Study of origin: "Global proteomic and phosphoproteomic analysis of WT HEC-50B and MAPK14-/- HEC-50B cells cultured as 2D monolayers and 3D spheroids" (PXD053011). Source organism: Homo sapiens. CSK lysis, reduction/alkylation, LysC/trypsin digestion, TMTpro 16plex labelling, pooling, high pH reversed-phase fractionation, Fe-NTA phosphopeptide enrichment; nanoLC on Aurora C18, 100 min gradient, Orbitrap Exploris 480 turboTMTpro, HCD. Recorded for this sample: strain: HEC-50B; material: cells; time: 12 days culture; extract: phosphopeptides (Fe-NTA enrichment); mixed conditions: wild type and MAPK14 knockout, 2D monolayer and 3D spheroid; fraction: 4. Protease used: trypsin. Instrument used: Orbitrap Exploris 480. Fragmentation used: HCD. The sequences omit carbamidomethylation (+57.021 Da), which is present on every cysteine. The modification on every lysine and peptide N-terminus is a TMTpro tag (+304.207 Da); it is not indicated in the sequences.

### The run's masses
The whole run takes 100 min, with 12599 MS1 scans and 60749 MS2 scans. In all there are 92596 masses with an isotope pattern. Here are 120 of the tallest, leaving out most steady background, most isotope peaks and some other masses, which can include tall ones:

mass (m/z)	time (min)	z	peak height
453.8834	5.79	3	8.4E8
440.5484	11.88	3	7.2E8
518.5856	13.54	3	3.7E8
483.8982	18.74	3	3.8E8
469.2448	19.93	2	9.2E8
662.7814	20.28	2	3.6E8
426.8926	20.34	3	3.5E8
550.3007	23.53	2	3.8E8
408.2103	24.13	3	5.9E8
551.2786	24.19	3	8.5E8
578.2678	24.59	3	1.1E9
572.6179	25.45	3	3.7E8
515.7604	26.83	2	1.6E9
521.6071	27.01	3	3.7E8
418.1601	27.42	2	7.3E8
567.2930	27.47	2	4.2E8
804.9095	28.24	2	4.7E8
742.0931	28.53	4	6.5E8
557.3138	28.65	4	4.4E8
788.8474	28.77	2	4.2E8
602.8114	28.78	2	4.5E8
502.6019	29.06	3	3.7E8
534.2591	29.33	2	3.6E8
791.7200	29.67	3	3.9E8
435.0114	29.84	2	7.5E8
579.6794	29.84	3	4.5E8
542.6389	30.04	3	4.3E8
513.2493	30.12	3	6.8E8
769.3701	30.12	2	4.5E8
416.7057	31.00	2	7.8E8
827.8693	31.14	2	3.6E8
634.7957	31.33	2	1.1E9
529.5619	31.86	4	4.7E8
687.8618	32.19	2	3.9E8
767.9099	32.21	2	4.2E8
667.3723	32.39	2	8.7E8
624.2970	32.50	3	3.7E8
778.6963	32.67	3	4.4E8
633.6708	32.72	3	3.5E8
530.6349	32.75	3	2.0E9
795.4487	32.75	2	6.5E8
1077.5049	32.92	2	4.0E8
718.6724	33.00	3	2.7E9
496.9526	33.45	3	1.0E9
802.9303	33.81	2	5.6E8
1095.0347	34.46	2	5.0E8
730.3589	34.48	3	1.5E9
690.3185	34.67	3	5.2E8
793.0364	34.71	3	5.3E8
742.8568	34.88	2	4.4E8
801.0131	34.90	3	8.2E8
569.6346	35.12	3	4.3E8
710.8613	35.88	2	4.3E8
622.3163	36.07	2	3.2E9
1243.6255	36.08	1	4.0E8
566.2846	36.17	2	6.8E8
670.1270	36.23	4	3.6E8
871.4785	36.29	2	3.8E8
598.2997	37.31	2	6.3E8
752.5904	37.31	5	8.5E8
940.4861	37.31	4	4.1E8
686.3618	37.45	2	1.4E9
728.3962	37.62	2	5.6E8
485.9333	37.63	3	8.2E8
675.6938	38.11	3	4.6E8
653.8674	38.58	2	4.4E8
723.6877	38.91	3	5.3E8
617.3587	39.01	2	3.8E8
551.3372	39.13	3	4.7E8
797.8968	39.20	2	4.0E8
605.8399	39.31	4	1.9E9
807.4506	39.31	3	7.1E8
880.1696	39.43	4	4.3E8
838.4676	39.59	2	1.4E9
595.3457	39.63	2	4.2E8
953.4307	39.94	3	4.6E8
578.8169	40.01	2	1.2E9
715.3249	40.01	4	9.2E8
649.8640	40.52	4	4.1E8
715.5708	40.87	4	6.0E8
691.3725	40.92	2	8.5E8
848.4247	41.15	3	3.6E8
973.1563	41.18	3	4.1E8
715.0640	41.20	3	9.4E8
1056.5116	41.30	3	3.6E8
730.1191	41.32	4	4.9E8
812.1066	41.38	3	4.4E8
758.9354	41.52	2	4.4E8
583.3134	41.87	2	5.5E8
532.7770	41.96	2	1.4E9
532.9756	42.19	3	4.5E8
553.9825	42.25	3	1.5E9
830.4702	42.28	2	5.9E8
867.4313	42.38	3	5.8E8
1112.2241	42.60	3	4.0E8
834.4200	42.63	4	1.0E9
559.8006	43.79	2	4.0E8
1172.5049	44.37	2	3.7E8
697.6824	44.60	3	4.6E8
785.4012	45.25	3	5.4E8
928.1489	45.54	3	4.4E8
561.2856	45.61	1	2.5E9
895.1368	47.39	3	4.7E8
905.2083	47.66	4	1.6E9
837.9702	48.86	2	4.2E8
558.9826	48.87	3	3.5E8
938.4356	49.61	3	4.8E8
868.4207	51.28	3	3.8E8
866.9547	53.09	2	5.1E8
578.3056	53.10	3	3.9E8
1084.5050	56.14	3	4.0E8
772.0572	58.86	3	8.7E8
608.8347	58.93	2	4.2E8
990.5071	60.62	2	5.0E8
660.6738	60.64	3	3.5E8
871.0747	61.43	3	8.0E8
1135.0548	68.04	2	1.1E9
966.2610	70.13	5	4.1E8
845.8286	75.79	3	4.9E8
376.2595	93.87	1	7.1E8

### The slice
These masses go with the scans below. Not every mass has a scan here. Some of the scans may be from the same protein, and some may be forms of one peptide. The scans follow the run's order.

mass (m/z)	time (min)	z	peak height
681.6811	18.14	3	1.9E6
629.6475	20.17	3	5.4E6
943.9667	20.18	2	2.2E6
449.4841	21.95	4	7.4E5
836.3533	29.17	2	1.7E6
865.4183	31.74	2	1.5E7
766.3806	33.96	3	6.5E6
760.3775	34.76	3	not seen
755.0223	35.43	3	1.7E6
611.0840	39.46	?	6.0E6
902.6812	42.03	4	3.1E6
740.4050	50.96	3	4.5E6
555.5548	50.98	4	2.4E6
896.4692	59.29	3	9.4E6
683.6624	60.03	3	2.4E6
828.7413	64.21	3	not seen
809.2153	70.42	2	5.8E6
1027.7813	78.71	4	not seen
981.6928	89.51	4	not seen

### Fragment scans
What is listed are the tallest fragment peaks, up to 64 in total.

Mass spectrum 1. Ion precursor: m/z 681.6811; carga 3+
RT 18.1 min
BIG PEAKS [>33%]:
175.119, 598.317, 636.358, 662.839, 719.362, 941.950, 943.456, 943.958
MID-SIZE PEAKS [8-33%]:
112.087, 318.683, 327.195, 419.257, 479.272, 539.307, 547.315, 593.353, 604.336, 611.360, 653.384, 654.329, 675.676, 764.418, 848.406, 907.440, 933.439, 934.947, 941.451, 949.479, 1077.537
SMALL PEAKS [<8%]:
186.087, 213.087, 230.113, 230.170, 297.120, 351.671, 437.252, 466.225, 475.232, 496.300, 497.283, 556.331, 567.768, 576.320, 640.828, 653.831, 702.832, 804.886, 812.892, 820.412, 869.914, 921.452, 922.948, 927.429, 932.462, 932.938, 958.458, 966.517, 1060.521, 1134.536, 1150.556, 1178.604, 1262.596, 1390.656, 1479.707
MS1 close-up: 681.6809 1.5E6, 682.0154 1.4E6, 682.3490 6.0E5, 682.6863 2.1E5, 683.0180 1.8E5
Annotated peaks: 112.09 imm R-17; 175.12 y1; 186.09 QG internal; 230.11 TQ internal; 318.68 y5-17^2+; 327.20 y5^2+; 419.26 b1; 479.27 PPQR internal; 539.31 y4-17; 547.32 b2; 556.33 y4; 598.32 y10^2+; 604.34 b3; 636.36 y5-17; 653.38 y5; 653.83 y11-18^2+; 654.33 y11-17^2+; 662.84 y11^2+; 675.68 parent-18^3+; 719.36 b4; 764.42 y6-17; 812.89 y14^2+; 820.41 a5; 848.41 b5; 966.52 y8; 1134.54 b8; 1178.60 y10-17; 1262.60 b9; 1390.66 b10
Candidate: NQGDETQGQQPPQRR (confidence 0.99)
Source protein: Y-box-binding protein 1 (YBX1, P67809)

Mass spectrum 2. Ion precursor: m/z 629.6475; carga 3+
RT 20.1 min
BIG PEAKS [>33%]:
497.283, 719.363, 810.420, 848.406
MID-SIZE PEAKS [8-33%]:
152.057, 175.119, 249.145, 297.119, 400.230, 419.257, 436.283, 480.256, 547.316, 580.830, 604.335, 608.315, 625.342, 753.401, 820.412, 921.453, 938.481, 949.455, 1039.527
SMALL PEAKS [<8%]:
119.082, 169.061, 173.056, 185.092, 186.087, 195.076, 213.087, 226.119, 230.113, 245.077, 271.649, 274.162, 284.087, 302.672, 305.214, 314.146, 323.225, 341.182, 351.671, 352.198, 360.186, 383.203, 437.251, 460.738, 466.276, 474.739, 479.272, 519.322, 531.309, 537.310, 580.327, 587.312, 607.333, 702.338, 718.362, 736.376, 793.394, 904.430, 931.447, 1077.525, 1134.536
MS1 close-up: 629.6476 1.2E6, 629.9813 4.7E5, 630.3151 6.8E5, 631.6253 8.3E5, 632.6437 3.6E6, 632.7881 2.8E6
Relative to scan 1, the neutral mass is about 156.10 Da lighter. Shared peaks include scan 1's b1, b2, b3, b4, b5, b8 and y1. Moved by the same mass, divided by the ion's charge: scan 1's y4 to 400.23 (y3 here), y5 to 497.28 (y4 here), y5^2+ to 249.15 (y4^2+ here), y8 to 810.42 (y7 here).
Annotated peaks: 173.06 GD internal; 175.12 y1; 186.09 QG internal; 226.12 QP internal; 230.11 TQ internal; 245.08 DE internal; 249.15 y4^2+; 305.21 tag ion; 314.15 QGQ internal; 383.20 y3-17; 400.23 y3; 419.26 b1; 479.27 y4-18; 480.26 y4-17; 497.28 y4; 519.32 a2; 547.32 b2; 587.31 b3-17; 604.34 b3; 608.32 y5-17; 625.34 y5; 702.34 b4-17; 719.36 b4; 736.38 y6-17; 753.40 y6; 793.39 y7-17; 810.42 y7; 820.41 a5; 848.41 b5; 921.45 y8-17; 931.45 b6-18; 938.48 y8; 949.46 b6; 1039.53 y9; 1134.54 b8
Candidate: NQGDETQGQQPPQR (confidence 0.99)
Source protein: Y-box-binding protein 1 (YBX1, P67809)

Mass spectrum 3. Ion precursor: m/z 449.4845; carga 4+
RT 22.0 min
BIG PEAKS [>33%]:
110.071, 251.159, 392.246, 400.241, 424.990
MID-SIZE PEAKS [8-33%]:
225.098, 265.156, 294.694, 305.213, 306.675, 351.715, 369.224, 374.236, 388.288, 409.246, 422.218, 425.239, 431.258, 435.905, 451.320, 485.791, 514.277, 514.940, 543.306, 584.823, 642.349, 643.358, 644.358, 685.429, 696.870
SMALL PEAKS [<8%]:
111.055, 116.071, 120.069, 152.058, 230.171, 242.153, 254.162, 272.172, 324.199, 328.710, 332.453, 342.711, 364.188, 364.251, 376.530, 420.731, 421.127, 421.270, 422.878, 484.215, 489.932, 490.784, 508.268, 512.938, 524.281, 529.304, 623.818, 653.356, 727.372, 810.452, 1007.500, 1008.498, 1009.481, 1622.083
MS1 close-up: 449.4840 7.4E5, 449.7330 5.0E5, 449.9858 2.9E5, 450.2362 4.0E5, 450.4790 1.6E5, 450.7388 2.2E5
Annotated peaks: 110.07 imm H; 254.16 RP internal; 265.16 b2^2+; 294.69 y2^2+; 305.21 tag ion; 306.68 b3-98^2+; 324.20 y5^3+; 364.19 b4-98^2+; 364.25 a1; 392.25 b1; 421.27 y4^2+; 422.88 y7^3+; 424.99 parent-98^4+; 425.24 parent-98^4+ 13C; 451.32 y1; 485.79 y5^2+; 529.30 b2; 543.31 y6^2+; 584.82 y7-98^2+; 623.82 b8-98^2+; 653.36 y8-98^2+; 685.43 y3; 727.37 b4-98
Candidate: SHT[Phospho]DERPHK (confidence 0.99)
Source protein: Transcriptional repressor CTCF (CTCF, P49711)

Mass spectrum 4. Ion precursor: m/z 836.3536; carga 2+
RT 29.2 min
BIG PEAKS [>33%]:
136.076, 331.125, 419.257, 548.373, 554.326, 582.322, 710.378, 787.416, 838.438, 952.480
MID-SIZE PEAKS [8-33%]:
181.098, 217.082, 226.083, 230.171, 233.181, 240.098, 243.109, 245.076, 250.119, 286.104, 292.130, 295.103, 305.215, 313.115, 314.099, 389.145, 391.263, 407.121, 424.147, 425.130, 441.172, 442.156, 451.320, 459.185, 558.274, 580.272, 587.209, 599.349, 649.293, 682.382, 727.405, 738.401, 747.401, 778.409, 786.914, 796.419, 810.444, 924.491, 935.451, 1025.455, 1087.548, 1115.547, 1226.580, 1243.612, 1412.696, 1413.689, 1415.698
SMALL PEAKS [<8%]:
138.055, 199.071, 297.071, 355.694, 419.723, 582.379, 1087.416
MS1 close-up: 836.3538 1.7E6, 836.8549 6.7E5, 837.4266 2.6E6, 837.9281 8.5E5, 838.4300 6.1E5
Annotated peaks: 136.08 imm Y; 217.08 y2-98; 243.11 QN internal; 292.13 YQ internal; 305.22 tag ion; 331.13 y3-98; 391.26 a1; 419.26 b1; 459.19 y4-98; 554.33 a2; 582.32 b2; 682.38 a3; 710.38 b3; 810.44 a4; 838.44 b4; 924.49 a5; 935.45 b5-17; 952.48 b5; 1087.55 a6; 1115.55 b6; 1226.58 b7-17; 1243.61 b7
Candidate: NYQQNYQNS[Phospho]E (confidence 0.99)
Source protein: Y-box-binding protein 1 (YBX1, P67809)

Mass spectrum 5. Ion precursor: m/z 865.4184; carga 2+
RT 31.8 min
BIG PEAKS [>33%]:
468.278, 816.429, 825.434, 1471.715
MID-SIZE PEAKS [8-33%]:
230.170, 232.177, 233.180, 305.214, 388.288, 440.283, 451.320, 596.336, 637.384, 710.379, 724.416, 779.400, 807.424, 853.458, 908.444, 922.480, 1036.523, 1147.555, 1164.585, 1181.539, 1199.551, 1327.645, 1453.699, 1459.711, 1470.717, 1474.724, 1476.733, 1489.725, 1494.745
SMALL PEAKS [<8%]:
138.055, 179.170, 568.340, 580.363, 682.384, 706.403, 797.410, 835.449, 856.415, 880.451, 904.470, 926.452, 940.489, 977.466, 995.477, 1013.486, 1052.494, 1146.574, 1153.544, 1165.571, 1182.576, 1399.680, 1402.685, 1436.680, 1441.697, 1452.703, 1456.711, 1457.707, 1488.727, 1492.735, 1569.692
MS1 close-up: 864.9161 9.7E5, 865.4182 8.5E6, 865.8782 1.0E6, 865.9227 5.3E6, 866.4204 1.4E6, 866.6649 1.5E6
Annotated peaks: 305.21 tag ion; 440.28 a1; 451.32 y1; 468.28 b1; 568.34 a2; 580.36 y2; 596.34 b2; 637.38 y3; 682.38 a3; 706.40 y4-18; 710.38 b3; 724.42 y4; 779.40 b4-98; 816.43 parent-98^2+; 835.45 y5-18; 853.46 y5; 856.42 parent-18^2+; 908.44 b5-98; 922.48 y6-98; 995.48 b6-98; 1036.52 y7-98; 1052.49 b7-98; 1164.59 y8-98; 1181.54 b8-98
Candidate: YQNS[Phospho]ESGEK (confidence 0.70); alternatively YQNSES[Phospho]GEK (confidence 0.25)
Source protein: Y-box-binding protein 1 (YBX1, P67809)

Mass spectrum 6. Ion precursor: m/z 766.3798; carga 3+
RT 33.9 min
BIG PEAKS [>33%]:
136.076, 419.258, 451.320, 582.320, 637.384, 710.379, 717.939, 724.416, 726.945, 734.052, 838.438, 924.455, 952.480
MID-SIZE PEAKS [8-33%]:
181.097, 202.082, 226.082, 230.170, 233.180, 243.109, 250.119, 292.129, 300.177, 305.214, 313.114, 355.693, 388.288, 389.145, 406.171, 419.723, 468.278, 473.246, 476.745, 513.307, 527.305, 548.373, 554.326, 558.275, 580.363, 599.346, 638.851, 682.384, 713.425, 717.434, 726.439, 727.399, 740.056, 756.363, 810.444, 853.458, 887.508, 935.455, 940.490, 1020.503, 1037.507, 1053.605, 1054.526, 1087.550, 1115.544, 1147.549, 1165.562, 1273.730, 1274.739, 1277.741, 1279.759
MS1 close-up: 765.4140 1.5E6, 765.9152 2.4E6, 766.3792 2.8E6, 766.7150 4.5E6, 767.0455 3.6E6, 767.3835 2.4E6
Relative to scan 4, the neutral mass is about 625.42 Da heavier. Shared peaks include that scan's b1, b2, b3, b4, b5 and b6.
Annotated peaks: 136.08 imm Y; 202.08 NS internal; 243.11 QN internal; 292.13 YQ internal; 305.21 tag ion; 406.17 QNY internal; 419.26 b1; 451.32 y1; 554.33 a2; 580.36 y2; 582.32 b2; 637.38 y3; 682.38 a3; 710.38 b3; 724.42 y4; 810.44 a4; 838.44 b4; 853.46 y5; 935.46 b5-17; 940.49 y6; 952.48 b5; 1037.51 y7-17; 1054.53 y7; 1087.55 a6; 1115.54 b6; 1165.56 y8-17
Candidate: NYQQNYQNSESGEK (confidence 0.99)
Source protein: Y-box-binding protein 1 (YBX1, P67809)

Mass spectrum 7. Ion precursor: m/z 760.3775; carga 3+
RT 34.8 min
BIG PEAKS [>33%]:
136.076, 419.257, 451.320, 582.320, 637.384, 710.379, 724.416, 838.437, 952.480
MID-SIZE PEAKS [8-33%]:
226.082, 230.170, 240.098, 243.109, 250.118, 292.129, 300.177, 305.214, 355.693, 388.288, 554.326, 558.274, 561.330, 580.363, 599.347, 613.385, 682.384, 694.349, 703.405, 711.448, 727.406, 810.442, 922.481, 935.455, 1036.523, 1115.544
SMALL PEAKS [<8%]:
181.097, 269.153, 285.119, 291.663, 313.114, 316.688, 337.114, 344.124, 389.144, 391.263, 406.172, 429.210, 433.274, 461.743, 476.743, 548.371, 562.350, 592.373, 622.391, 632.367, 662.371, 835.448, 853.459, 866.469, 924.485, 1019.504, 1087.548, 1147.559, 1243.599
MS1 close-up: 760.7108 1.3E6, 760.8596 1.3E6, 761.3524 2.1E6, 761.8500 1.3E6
Relative to scan 6, the neutral mass is about 18.01 Da lighter. Recurring here: that scan's b4, b5, b6, y1, y2, y3, y4 and y5. Moved by the same mass: that scan's y6 to 922.48, y7 to 1036.52.
Annotated peaks: 136.08 imm Y; 243.11 QN internal; 292.13 YQ internal; 305.21 tag ion; 313.11 NS[Dehydrated]E internal; 391.26 a1; 406.17 QNY internal; 419.26 b1; 451.32 y1; 461.74 y6^2+; 554.33 a2; 562.35 y2-18; 580.36 y2; 582.32 b2; 637.38 y3; 682.38 a3; 710.38 b3; 724.42 y4; 810.44 a4; 835.45 y5-18; 838.44 b4; 853.46 y5; 922.48 y6; 924.49 a5; 935.46 b5-17; 952.48 b5; 1019.50 y7-17; 1036.52 y7; 1087.55 a6; 1115.54 b6; 1147.56 y8-17; 1243.60 b7
Candidate: NYQQNYQNS[Dehydrated]ESGEK (confidence 0.85); alternatively something else (confidence 0.15)
Source protein: Y-box-binding protein 1 (YBX1, P67809)

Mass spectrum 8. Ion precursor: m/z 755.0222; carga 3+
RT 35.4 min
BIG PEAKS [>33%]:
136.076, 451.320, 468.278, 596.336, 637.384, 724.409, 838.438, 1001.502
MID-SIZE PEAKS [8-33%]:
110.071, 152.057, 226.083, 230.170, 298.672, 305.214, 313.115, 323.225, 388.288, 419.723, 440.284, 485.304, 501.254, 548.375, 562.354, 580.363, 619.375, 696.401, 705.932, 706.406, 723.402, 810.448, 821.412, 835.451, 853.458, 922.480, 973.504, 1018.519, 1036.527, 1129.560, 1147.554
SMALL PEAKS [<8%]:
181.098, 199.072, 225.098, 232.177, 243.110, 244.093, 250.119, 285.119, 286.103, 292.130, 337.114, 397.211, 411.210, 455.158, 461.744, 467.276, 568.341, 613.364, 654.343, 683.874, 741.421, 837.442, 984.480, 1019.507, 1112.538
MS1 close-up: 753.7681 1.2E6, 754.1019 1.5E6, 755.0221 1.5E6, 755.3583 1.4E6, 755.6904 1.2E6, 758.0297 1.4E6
Compared with scan 6, the neutral mass is about 34.07 Da lighter. The peaks in common include that scan's y1, y2, y3 and y5.
Annotated peaks: 136.08 imm Y; 243.11 QN internal; 292.13 YQ internal; 305.21 tag ion; 440.28 a1; 451.32 y1; 461.74 y6-98^2+; 468.28 b1; 562.35 y2-18; 568.34 a2; 580.36 y2; 596.34 b2; 619.38 y3-18; 637.38 y3; 696.40 a3; 706.41 y4-18; 810.45 a4; 821.41 b4-17; 835.45 y5-18; 838.44 b4; 853.46 y5; 922.48 y6-98; 973.50 a5; 984.48 b5-17; 1001.50 b5; 1036.53 y7-98; 1112.54 b6-17; 1129.56 b6
Candidate: YQQNYQNS[Phospho]ESGEK (confidence 0.98)
Source protein: Y-box-binding protein 1 (YBX1, P67809)

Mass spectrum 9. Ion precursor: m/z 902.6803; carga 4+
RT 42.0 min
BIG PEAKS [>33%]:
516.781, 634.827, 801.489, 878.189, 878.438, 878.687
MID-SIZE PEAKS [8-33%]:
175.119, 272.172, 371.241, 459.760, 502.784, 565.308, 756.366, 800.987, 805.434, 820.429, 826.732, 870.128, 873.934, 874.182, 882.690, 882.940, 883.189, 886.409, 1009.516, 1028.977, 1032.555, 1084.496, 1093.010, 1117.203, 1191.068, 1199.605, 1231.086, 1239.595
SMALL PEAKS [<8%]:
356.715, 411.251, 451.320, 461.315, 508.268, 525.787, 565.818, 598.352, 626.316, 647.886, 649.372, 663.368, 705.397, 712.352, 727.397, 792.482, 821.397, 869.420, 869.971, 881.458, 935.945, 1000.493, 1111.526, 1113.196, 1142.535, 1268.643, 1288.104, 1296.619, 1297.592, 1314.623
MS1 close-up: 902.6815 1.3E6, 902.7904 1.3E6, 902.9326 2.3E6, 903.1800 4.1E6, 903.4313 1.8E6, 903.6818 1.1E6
Annotated peaks: 175.12 y1; 356.72 y6^2+; 371.24 y3; 459.76 b5-98^2+; 461.32 b1; 516.78 b6-98^2+; 565.31 b7-98^2+; 626.32 y12-17^2+; 634.83 y12^2+; 663.37 b9-98^2+; 712.35 b9^2+; 727.40 b10-98^2+; 756.37 y15^2+; 820.43 b12-98^2+; 826.73 y24^3+; 869.42 b12^2+; 869.97 b13-98^2+; 878.19 parent-98^4+; 878.44 parent-98^4+ 13C; 878.69 parent-98^4+ 13C2; 881.46 y8-17; 886.41 y17^2+; 935.95 y18^2+; 1009.52 y10-17; 1028.98 y20^2+; 1032.56 b6-98; 1084.50 y21-17^2+; 1093.01 y21^2+; 1142.54 y22^2+; 1191.07 y23^2+; 1231.09 y24-17^2+; 1239.60 y24^2+; 1268.64 y12; 1288.10 y25-17^2+; 1296.62 y25^2+
Candidate: RPQYS[Phospho]NPPVQGEVMEGADNQGAGEQGRPVR (confidence 0.90)
Source protein: Y-box-binding protein 1 (YBX1, P67809)

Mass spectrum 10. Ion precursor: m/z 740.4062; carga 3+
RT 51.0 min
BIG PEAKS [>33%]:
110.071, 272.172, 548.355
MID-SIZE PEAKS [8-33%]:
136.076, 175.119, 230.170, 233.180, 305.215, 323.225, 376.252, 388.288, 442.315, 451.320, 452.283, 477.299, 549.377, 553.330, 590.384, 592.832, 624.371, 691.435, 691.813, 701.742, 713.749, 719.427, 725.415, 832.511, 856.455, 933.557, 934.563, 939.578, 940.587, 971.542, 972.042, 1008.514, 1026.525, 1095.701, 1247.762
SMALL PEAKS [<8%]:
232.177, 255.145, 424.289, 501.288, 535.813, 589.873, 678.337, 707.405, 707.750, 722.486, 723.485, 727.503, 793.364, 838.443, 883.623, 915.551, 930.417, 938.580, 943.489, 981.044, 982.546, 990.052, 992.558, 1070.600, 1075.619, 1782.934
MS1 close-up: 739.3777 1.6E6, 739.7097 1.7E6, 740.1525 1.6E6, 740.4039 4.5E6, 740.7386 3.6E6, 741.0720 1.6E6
Annotated peaks: 305.22 tag ion; 424.29 a1; 442.32 y2^2+; 451.32 y1; 452.28 b1; 548.36 y4^2+; 553.33 b2; 589.87 y5-98^2+; 624.37 b3; 707.41 b4-18; 707.75 parent-98^3+; 725.42 b4; 838.44 b5-18; 856.46 b5; 883.62 y2; 943.49 b6; 1026.53 b7-98; 1095.70 y4
Candidate: FTATMST[Phospho]PDKK (confidence 0.99)
Source protein: Protein lin-9 homolog (LIN9, Q5TKA1)

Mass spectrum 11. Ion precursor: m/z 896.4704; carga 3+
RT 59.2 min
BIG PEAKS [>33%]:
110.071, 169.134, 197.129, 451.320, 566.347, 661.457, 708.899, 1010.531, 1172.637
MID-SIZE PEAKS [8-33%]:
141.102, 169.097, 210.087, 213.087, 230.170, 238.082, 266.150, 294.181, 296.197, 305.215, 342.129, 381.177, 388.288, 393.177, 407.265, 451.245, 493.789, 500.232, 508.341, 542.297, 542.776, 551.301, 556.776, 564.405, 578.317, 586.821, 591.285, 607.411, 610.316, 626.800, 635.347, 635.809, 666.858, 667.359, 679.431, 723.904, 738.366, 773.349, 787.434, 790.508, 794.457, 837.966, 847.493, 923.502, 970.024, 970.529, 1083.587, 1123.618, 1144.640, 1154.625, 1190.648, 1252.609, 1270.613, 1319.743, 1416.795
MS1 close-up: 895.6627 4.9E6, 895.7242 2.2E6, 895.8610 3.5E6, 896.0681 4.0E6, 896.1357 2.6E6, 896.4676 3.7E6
Annotated peaks: 141.10 AP-28 internal; 169.10 AP internal; 169.13 PV-28 internal; 197.13 PV internal; 266.15 APP internal; 294.18 PPV internal; 305.22 tag ion; 407.27 PPVL internal; 451.25 b5-98^2+; 451.32 y1; 500.23 b5^2+; 551.30 b7-98^2+; 556.78 b6^2+; 566.35 y2; 586.82 b8-98^2+; 591.29 b7-18^2+; 626.80 b8-18^2+; 635.35 b9-98^2+; 635.81 b8^2+; 679.43 y3; 708.90 y10^2+; 738.37 b3-18; 787.43 b4-98; 794.46 y4; 923.50 y5; 1010.53 y6; 1123.62 y7; 1172.64 b8-98; 1252.61 b8-18; 1270.61 b8; 1319.74 y9; 1416.80 y10
Candidate: RQS[Phospho]ENISAPPVLSEDIDK selected as M+1 (confidence 0.99)
Source protein: DmX-like protein 2 (DMXL2, Q8TDJ6)

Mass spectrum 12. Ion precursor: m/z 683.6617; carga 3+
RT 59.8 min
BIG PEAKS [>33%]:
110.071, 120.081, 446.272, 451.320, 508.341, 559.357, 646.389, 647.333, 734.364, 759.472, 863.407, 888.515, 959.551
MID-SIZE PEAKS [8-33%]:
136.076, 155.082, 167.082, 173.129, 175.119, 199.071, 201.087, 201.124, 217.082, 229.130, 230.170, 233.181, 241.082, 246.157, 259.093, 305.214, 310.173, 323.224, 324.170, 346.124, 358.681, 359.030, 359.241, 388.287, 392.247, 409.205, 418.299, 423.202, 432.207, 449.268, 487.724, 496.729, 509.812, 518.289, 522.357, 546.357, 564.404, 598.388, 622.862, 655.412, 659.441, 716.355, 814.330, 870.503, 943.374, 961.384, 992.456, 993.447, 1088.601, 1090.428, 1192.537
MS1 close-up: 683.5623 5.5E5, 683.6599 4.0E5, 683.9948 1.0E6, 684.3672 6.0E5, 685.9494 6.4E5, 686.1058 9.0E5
Annotated peaks: 173.13 LS-28 internal; 175.12 y1; 199.07 ES-18 internal; 201.09 EA internal; 201.12 LS internal; 217.08 ES internal; 229.13 y2-17; 241.08 EE-18 internal; 246.16 y2; 259.09 EE internal; 305.21 tag ion; 346.12 ESE internal; 359.24 y3; 392.25 b1; 446.27 y4; 449.27 b2; 518.29 b3-98; 559.36 y5; 646.39 y6; 647.33 b4-98; 734.36 b5-98; 759.47 y7; 814.33 b5-18; 863.41 b6-98; 870.50 y8-18; 888.52 y8; 943.37 b6-18; 959.55 y9; 961.38 b6; 992.46 b7-98; 1088.60 y10; 1090.43 b7; 1192.54 b9-98
Candidate: SGS[Phospho]ESEEAELSLSLAR (confidence 0.99)
Source protein: LysM and putative peptidoglycan-binding domain-containing protein 2 (LYSMD2, Q8IV50)

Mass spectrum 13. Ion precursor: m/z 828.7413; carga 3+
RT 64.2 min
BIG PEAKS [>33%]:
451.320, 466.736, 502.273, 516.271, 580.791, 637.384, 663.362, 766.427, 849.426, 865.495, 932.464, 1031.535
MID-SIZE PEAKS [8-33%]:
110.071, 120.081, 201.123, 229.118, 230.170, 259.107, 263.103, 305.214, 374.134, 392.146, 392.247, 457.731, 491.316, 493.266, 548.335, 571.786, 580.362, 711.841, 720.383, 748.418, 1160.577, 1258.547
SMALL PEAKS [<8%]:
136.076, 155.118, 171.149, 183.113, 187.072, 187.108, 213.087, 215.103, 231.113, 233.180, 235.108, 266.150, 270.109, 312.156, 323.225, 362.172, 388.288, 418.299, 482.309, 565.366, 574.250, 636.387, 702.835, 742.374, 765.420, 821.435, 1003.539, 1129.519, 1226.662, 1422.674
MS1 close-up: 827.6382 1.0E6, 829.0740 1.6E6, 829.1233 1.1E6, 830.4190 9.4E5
Annotated peaks: 120.08 imm F; 187.07 GE internal; 187.11 DV-28 internal; 201.12 VE-28 internal; 215.10 DV internal; 229.12 VE internal; 235.11 FD-28 internal; 263.10 FD internal; 305.21 tag ion; 362.17 FDV internal; 374.13 EFD-18 internal; 392.15 EFD internal; 392.25 b1; 451.32 y1; 491.32 b2; 548.34 b3; 580.36 y2; 637.38 y3; 663.36 b4; 720.38 b5; 748.42 y4-18; 766.43 y4; 821.44 a6; 849.43 b6; 865.50 y5; 932.46 b7-98; 1031.54 b8-98; 1129.52 b8; 1160.58 b9-98; 1226.66 y8; 1258.55 b9; 1422.67 b11-98
Candidate: SVGDGET[Phospho]VEFDVVEGEK (confidence 0.99)
Source protein: Y-box-binding protein 1 (YBX1, P67809) (or a close relative)

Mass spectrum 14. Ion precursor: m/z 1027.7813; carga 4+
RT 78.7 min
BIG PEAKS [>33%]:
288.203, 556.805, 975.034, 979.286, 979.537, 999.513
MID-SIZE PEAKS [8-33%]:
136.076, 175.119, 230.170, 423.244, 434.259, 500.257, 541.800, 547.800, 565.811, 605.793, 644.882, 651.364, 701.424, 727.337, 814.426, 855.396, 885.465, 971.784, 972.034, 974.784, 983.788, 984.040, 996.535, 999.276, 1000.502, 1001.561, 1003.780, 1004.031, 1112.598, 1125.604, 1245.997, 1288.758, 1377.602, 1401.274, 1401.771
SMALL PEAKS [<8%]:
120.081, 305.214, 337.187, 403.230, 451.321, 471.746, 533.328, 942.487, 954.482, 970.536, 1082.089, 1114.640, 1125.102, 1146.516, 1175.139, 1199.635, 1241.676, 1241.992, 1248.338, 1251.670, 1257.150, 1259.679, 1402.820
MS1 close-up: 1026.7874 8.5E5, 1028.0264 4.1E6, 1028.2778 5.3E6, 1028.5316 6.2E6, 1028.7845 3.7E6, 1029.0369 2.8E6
Annotated peaks: 136.08 imm Y; 175.12 y1; 288.20 y2; 305.21 tag ion; 403.23 y3; 471.75 b5^2+; 885.47 b4; 942.49 b5
Candidate: TYRCGM[Oxidation]KPN[Deamidated]TAIKPETSDHCSLPEDLR selected as M+2 (confidence 0.35); alternatively TYRCGM[Oxidation]KPNTAIKPETSDHCSLPEDLR selected as M+3 (confidence 0.20); alternatively something else (confidence 0.45)
Source protein: Lysine-specific histone demethylase 2 (KDM1B, Q8NB78), if the peptide is right

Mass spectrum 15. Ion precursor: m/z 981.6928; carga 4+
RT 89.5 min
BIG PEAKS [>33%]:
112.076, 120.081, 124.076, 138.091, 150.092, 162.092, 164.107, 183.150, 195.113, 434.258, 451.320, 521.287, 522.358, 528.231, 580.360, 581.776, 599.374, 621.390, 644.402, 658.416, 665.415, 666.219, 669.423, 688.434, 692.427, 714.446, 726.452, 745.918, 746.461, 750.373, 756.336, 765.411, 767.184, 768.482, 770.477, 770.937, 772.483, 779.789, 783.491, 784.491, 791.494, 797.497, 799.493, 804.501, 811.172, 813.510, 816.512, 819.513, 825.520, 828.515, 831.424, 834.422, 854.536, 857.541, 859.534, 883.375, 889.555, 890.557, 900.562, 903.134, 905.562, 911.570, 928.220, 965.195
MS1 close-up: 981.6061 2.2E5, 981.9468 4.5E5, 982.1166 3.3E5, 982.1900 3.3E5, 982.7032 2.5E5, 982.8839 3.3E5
Annotated peaks: 120.08 imm F; 434.26 b1; 451.32 y1; 521.29 b2; 522.36 y2; 528.23 PLDSD internal; 669.42 y3; 765.41 b4; 770.48 y4; 834.42 b5-98
Candidate: ESPFS[Phospho]S[Phospho]EEEEEDVPLDSDVEQALQTFAK (confidence 0.55); alternatively ESPFS[Phospho]SEEEEEDVPLDS[Phospho]DVEQALQTFAK (confidence 0.20); alternatively ESPFSS[Phospho]EEEEEDVPLDS[Phospho]DVEQALQTFAK (confidence 0.15); alternatively something else (confidence 0.10)
Source protein: [F-actin]-monooxygenase MICAL1 (MICAL1, Q8TDZ2)

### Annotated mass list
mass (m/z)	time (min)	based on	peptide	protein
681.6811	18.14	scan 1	NQGDETQGQQPPQRR	YBX1
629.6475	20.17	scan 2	NQGDETQGQQPPQR	YBX1
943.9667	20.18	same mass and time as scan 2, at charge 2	NQGDETQGQQPPQR	YBX1
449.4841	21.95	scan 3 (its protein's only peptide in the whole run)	SHT[Phospho]DERPHK	CTCF (rests on one peptide)
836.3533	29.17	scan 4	NYQQNYQNS[Phospho]E	YBX1
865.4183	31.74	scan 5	YQNS[Phospho]ESGEK (site uncertain)	YBX1
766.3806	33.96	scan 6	NYQQNYQNSESGEK	YBX1
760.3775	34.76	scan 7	NYQQNYQNS[Dehydrated]ESGEK	YBX1
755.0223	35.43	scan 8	YQQNYQNS[Phospho]ESGEK	YBX1
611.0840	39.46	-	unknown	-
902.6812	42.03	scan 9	RPQYS[Phospho]NPPVQGEVMEGADNQGAGEQGRPVR	YBX1
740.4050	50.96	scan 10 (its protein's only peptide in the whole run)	FTATMST[Phospho]PDKK	LIN9 (rests on one peptide)
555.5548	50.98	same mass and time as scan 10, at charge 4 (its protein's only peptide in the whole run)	FTATMST[Phospho]PDKK	LIN9 (rests on one peptide)
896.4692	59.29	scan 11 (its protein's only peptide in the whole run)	RQS[Phospho]ENISAPPVLSEDIDK selected as M+1	DMXL2 (rests on one peptide)
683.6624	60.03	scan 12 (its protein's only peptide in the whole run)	SGS[Phospho]ESEEAELSLSLAR	LYSMD2 (rests on one peptide)
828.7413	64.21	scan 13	SVGDGET[Phospho]VEFDVVEGEK	YBX1 (or a close relative)
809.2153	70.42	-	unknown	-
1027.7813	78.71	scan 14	TYRCGM[Oxidation]KPN[Deamidated]TAIKPETSDHCSLPEDLR selected as M+2 (only a guess)	KDM1B, if the peptide is right
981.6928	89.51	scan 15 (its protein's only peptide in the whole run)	ESPFS[Phospho]S[Phospho]EEEEEDVPLDSDVEQALQTFAK (site uncertain)	MICAL1 (rests on one peptide)

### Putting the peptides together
- Scans 1, 2, 4, 5, 6, 7, 8, 9 and 13: 8 peptides of Y-box-binding protein 1 (YBX1, P67809). These scans cover residues 102-118, 157-170, 205-234 and 266-280 of its 324 residues. 1 of the peptides could also come from a close relative.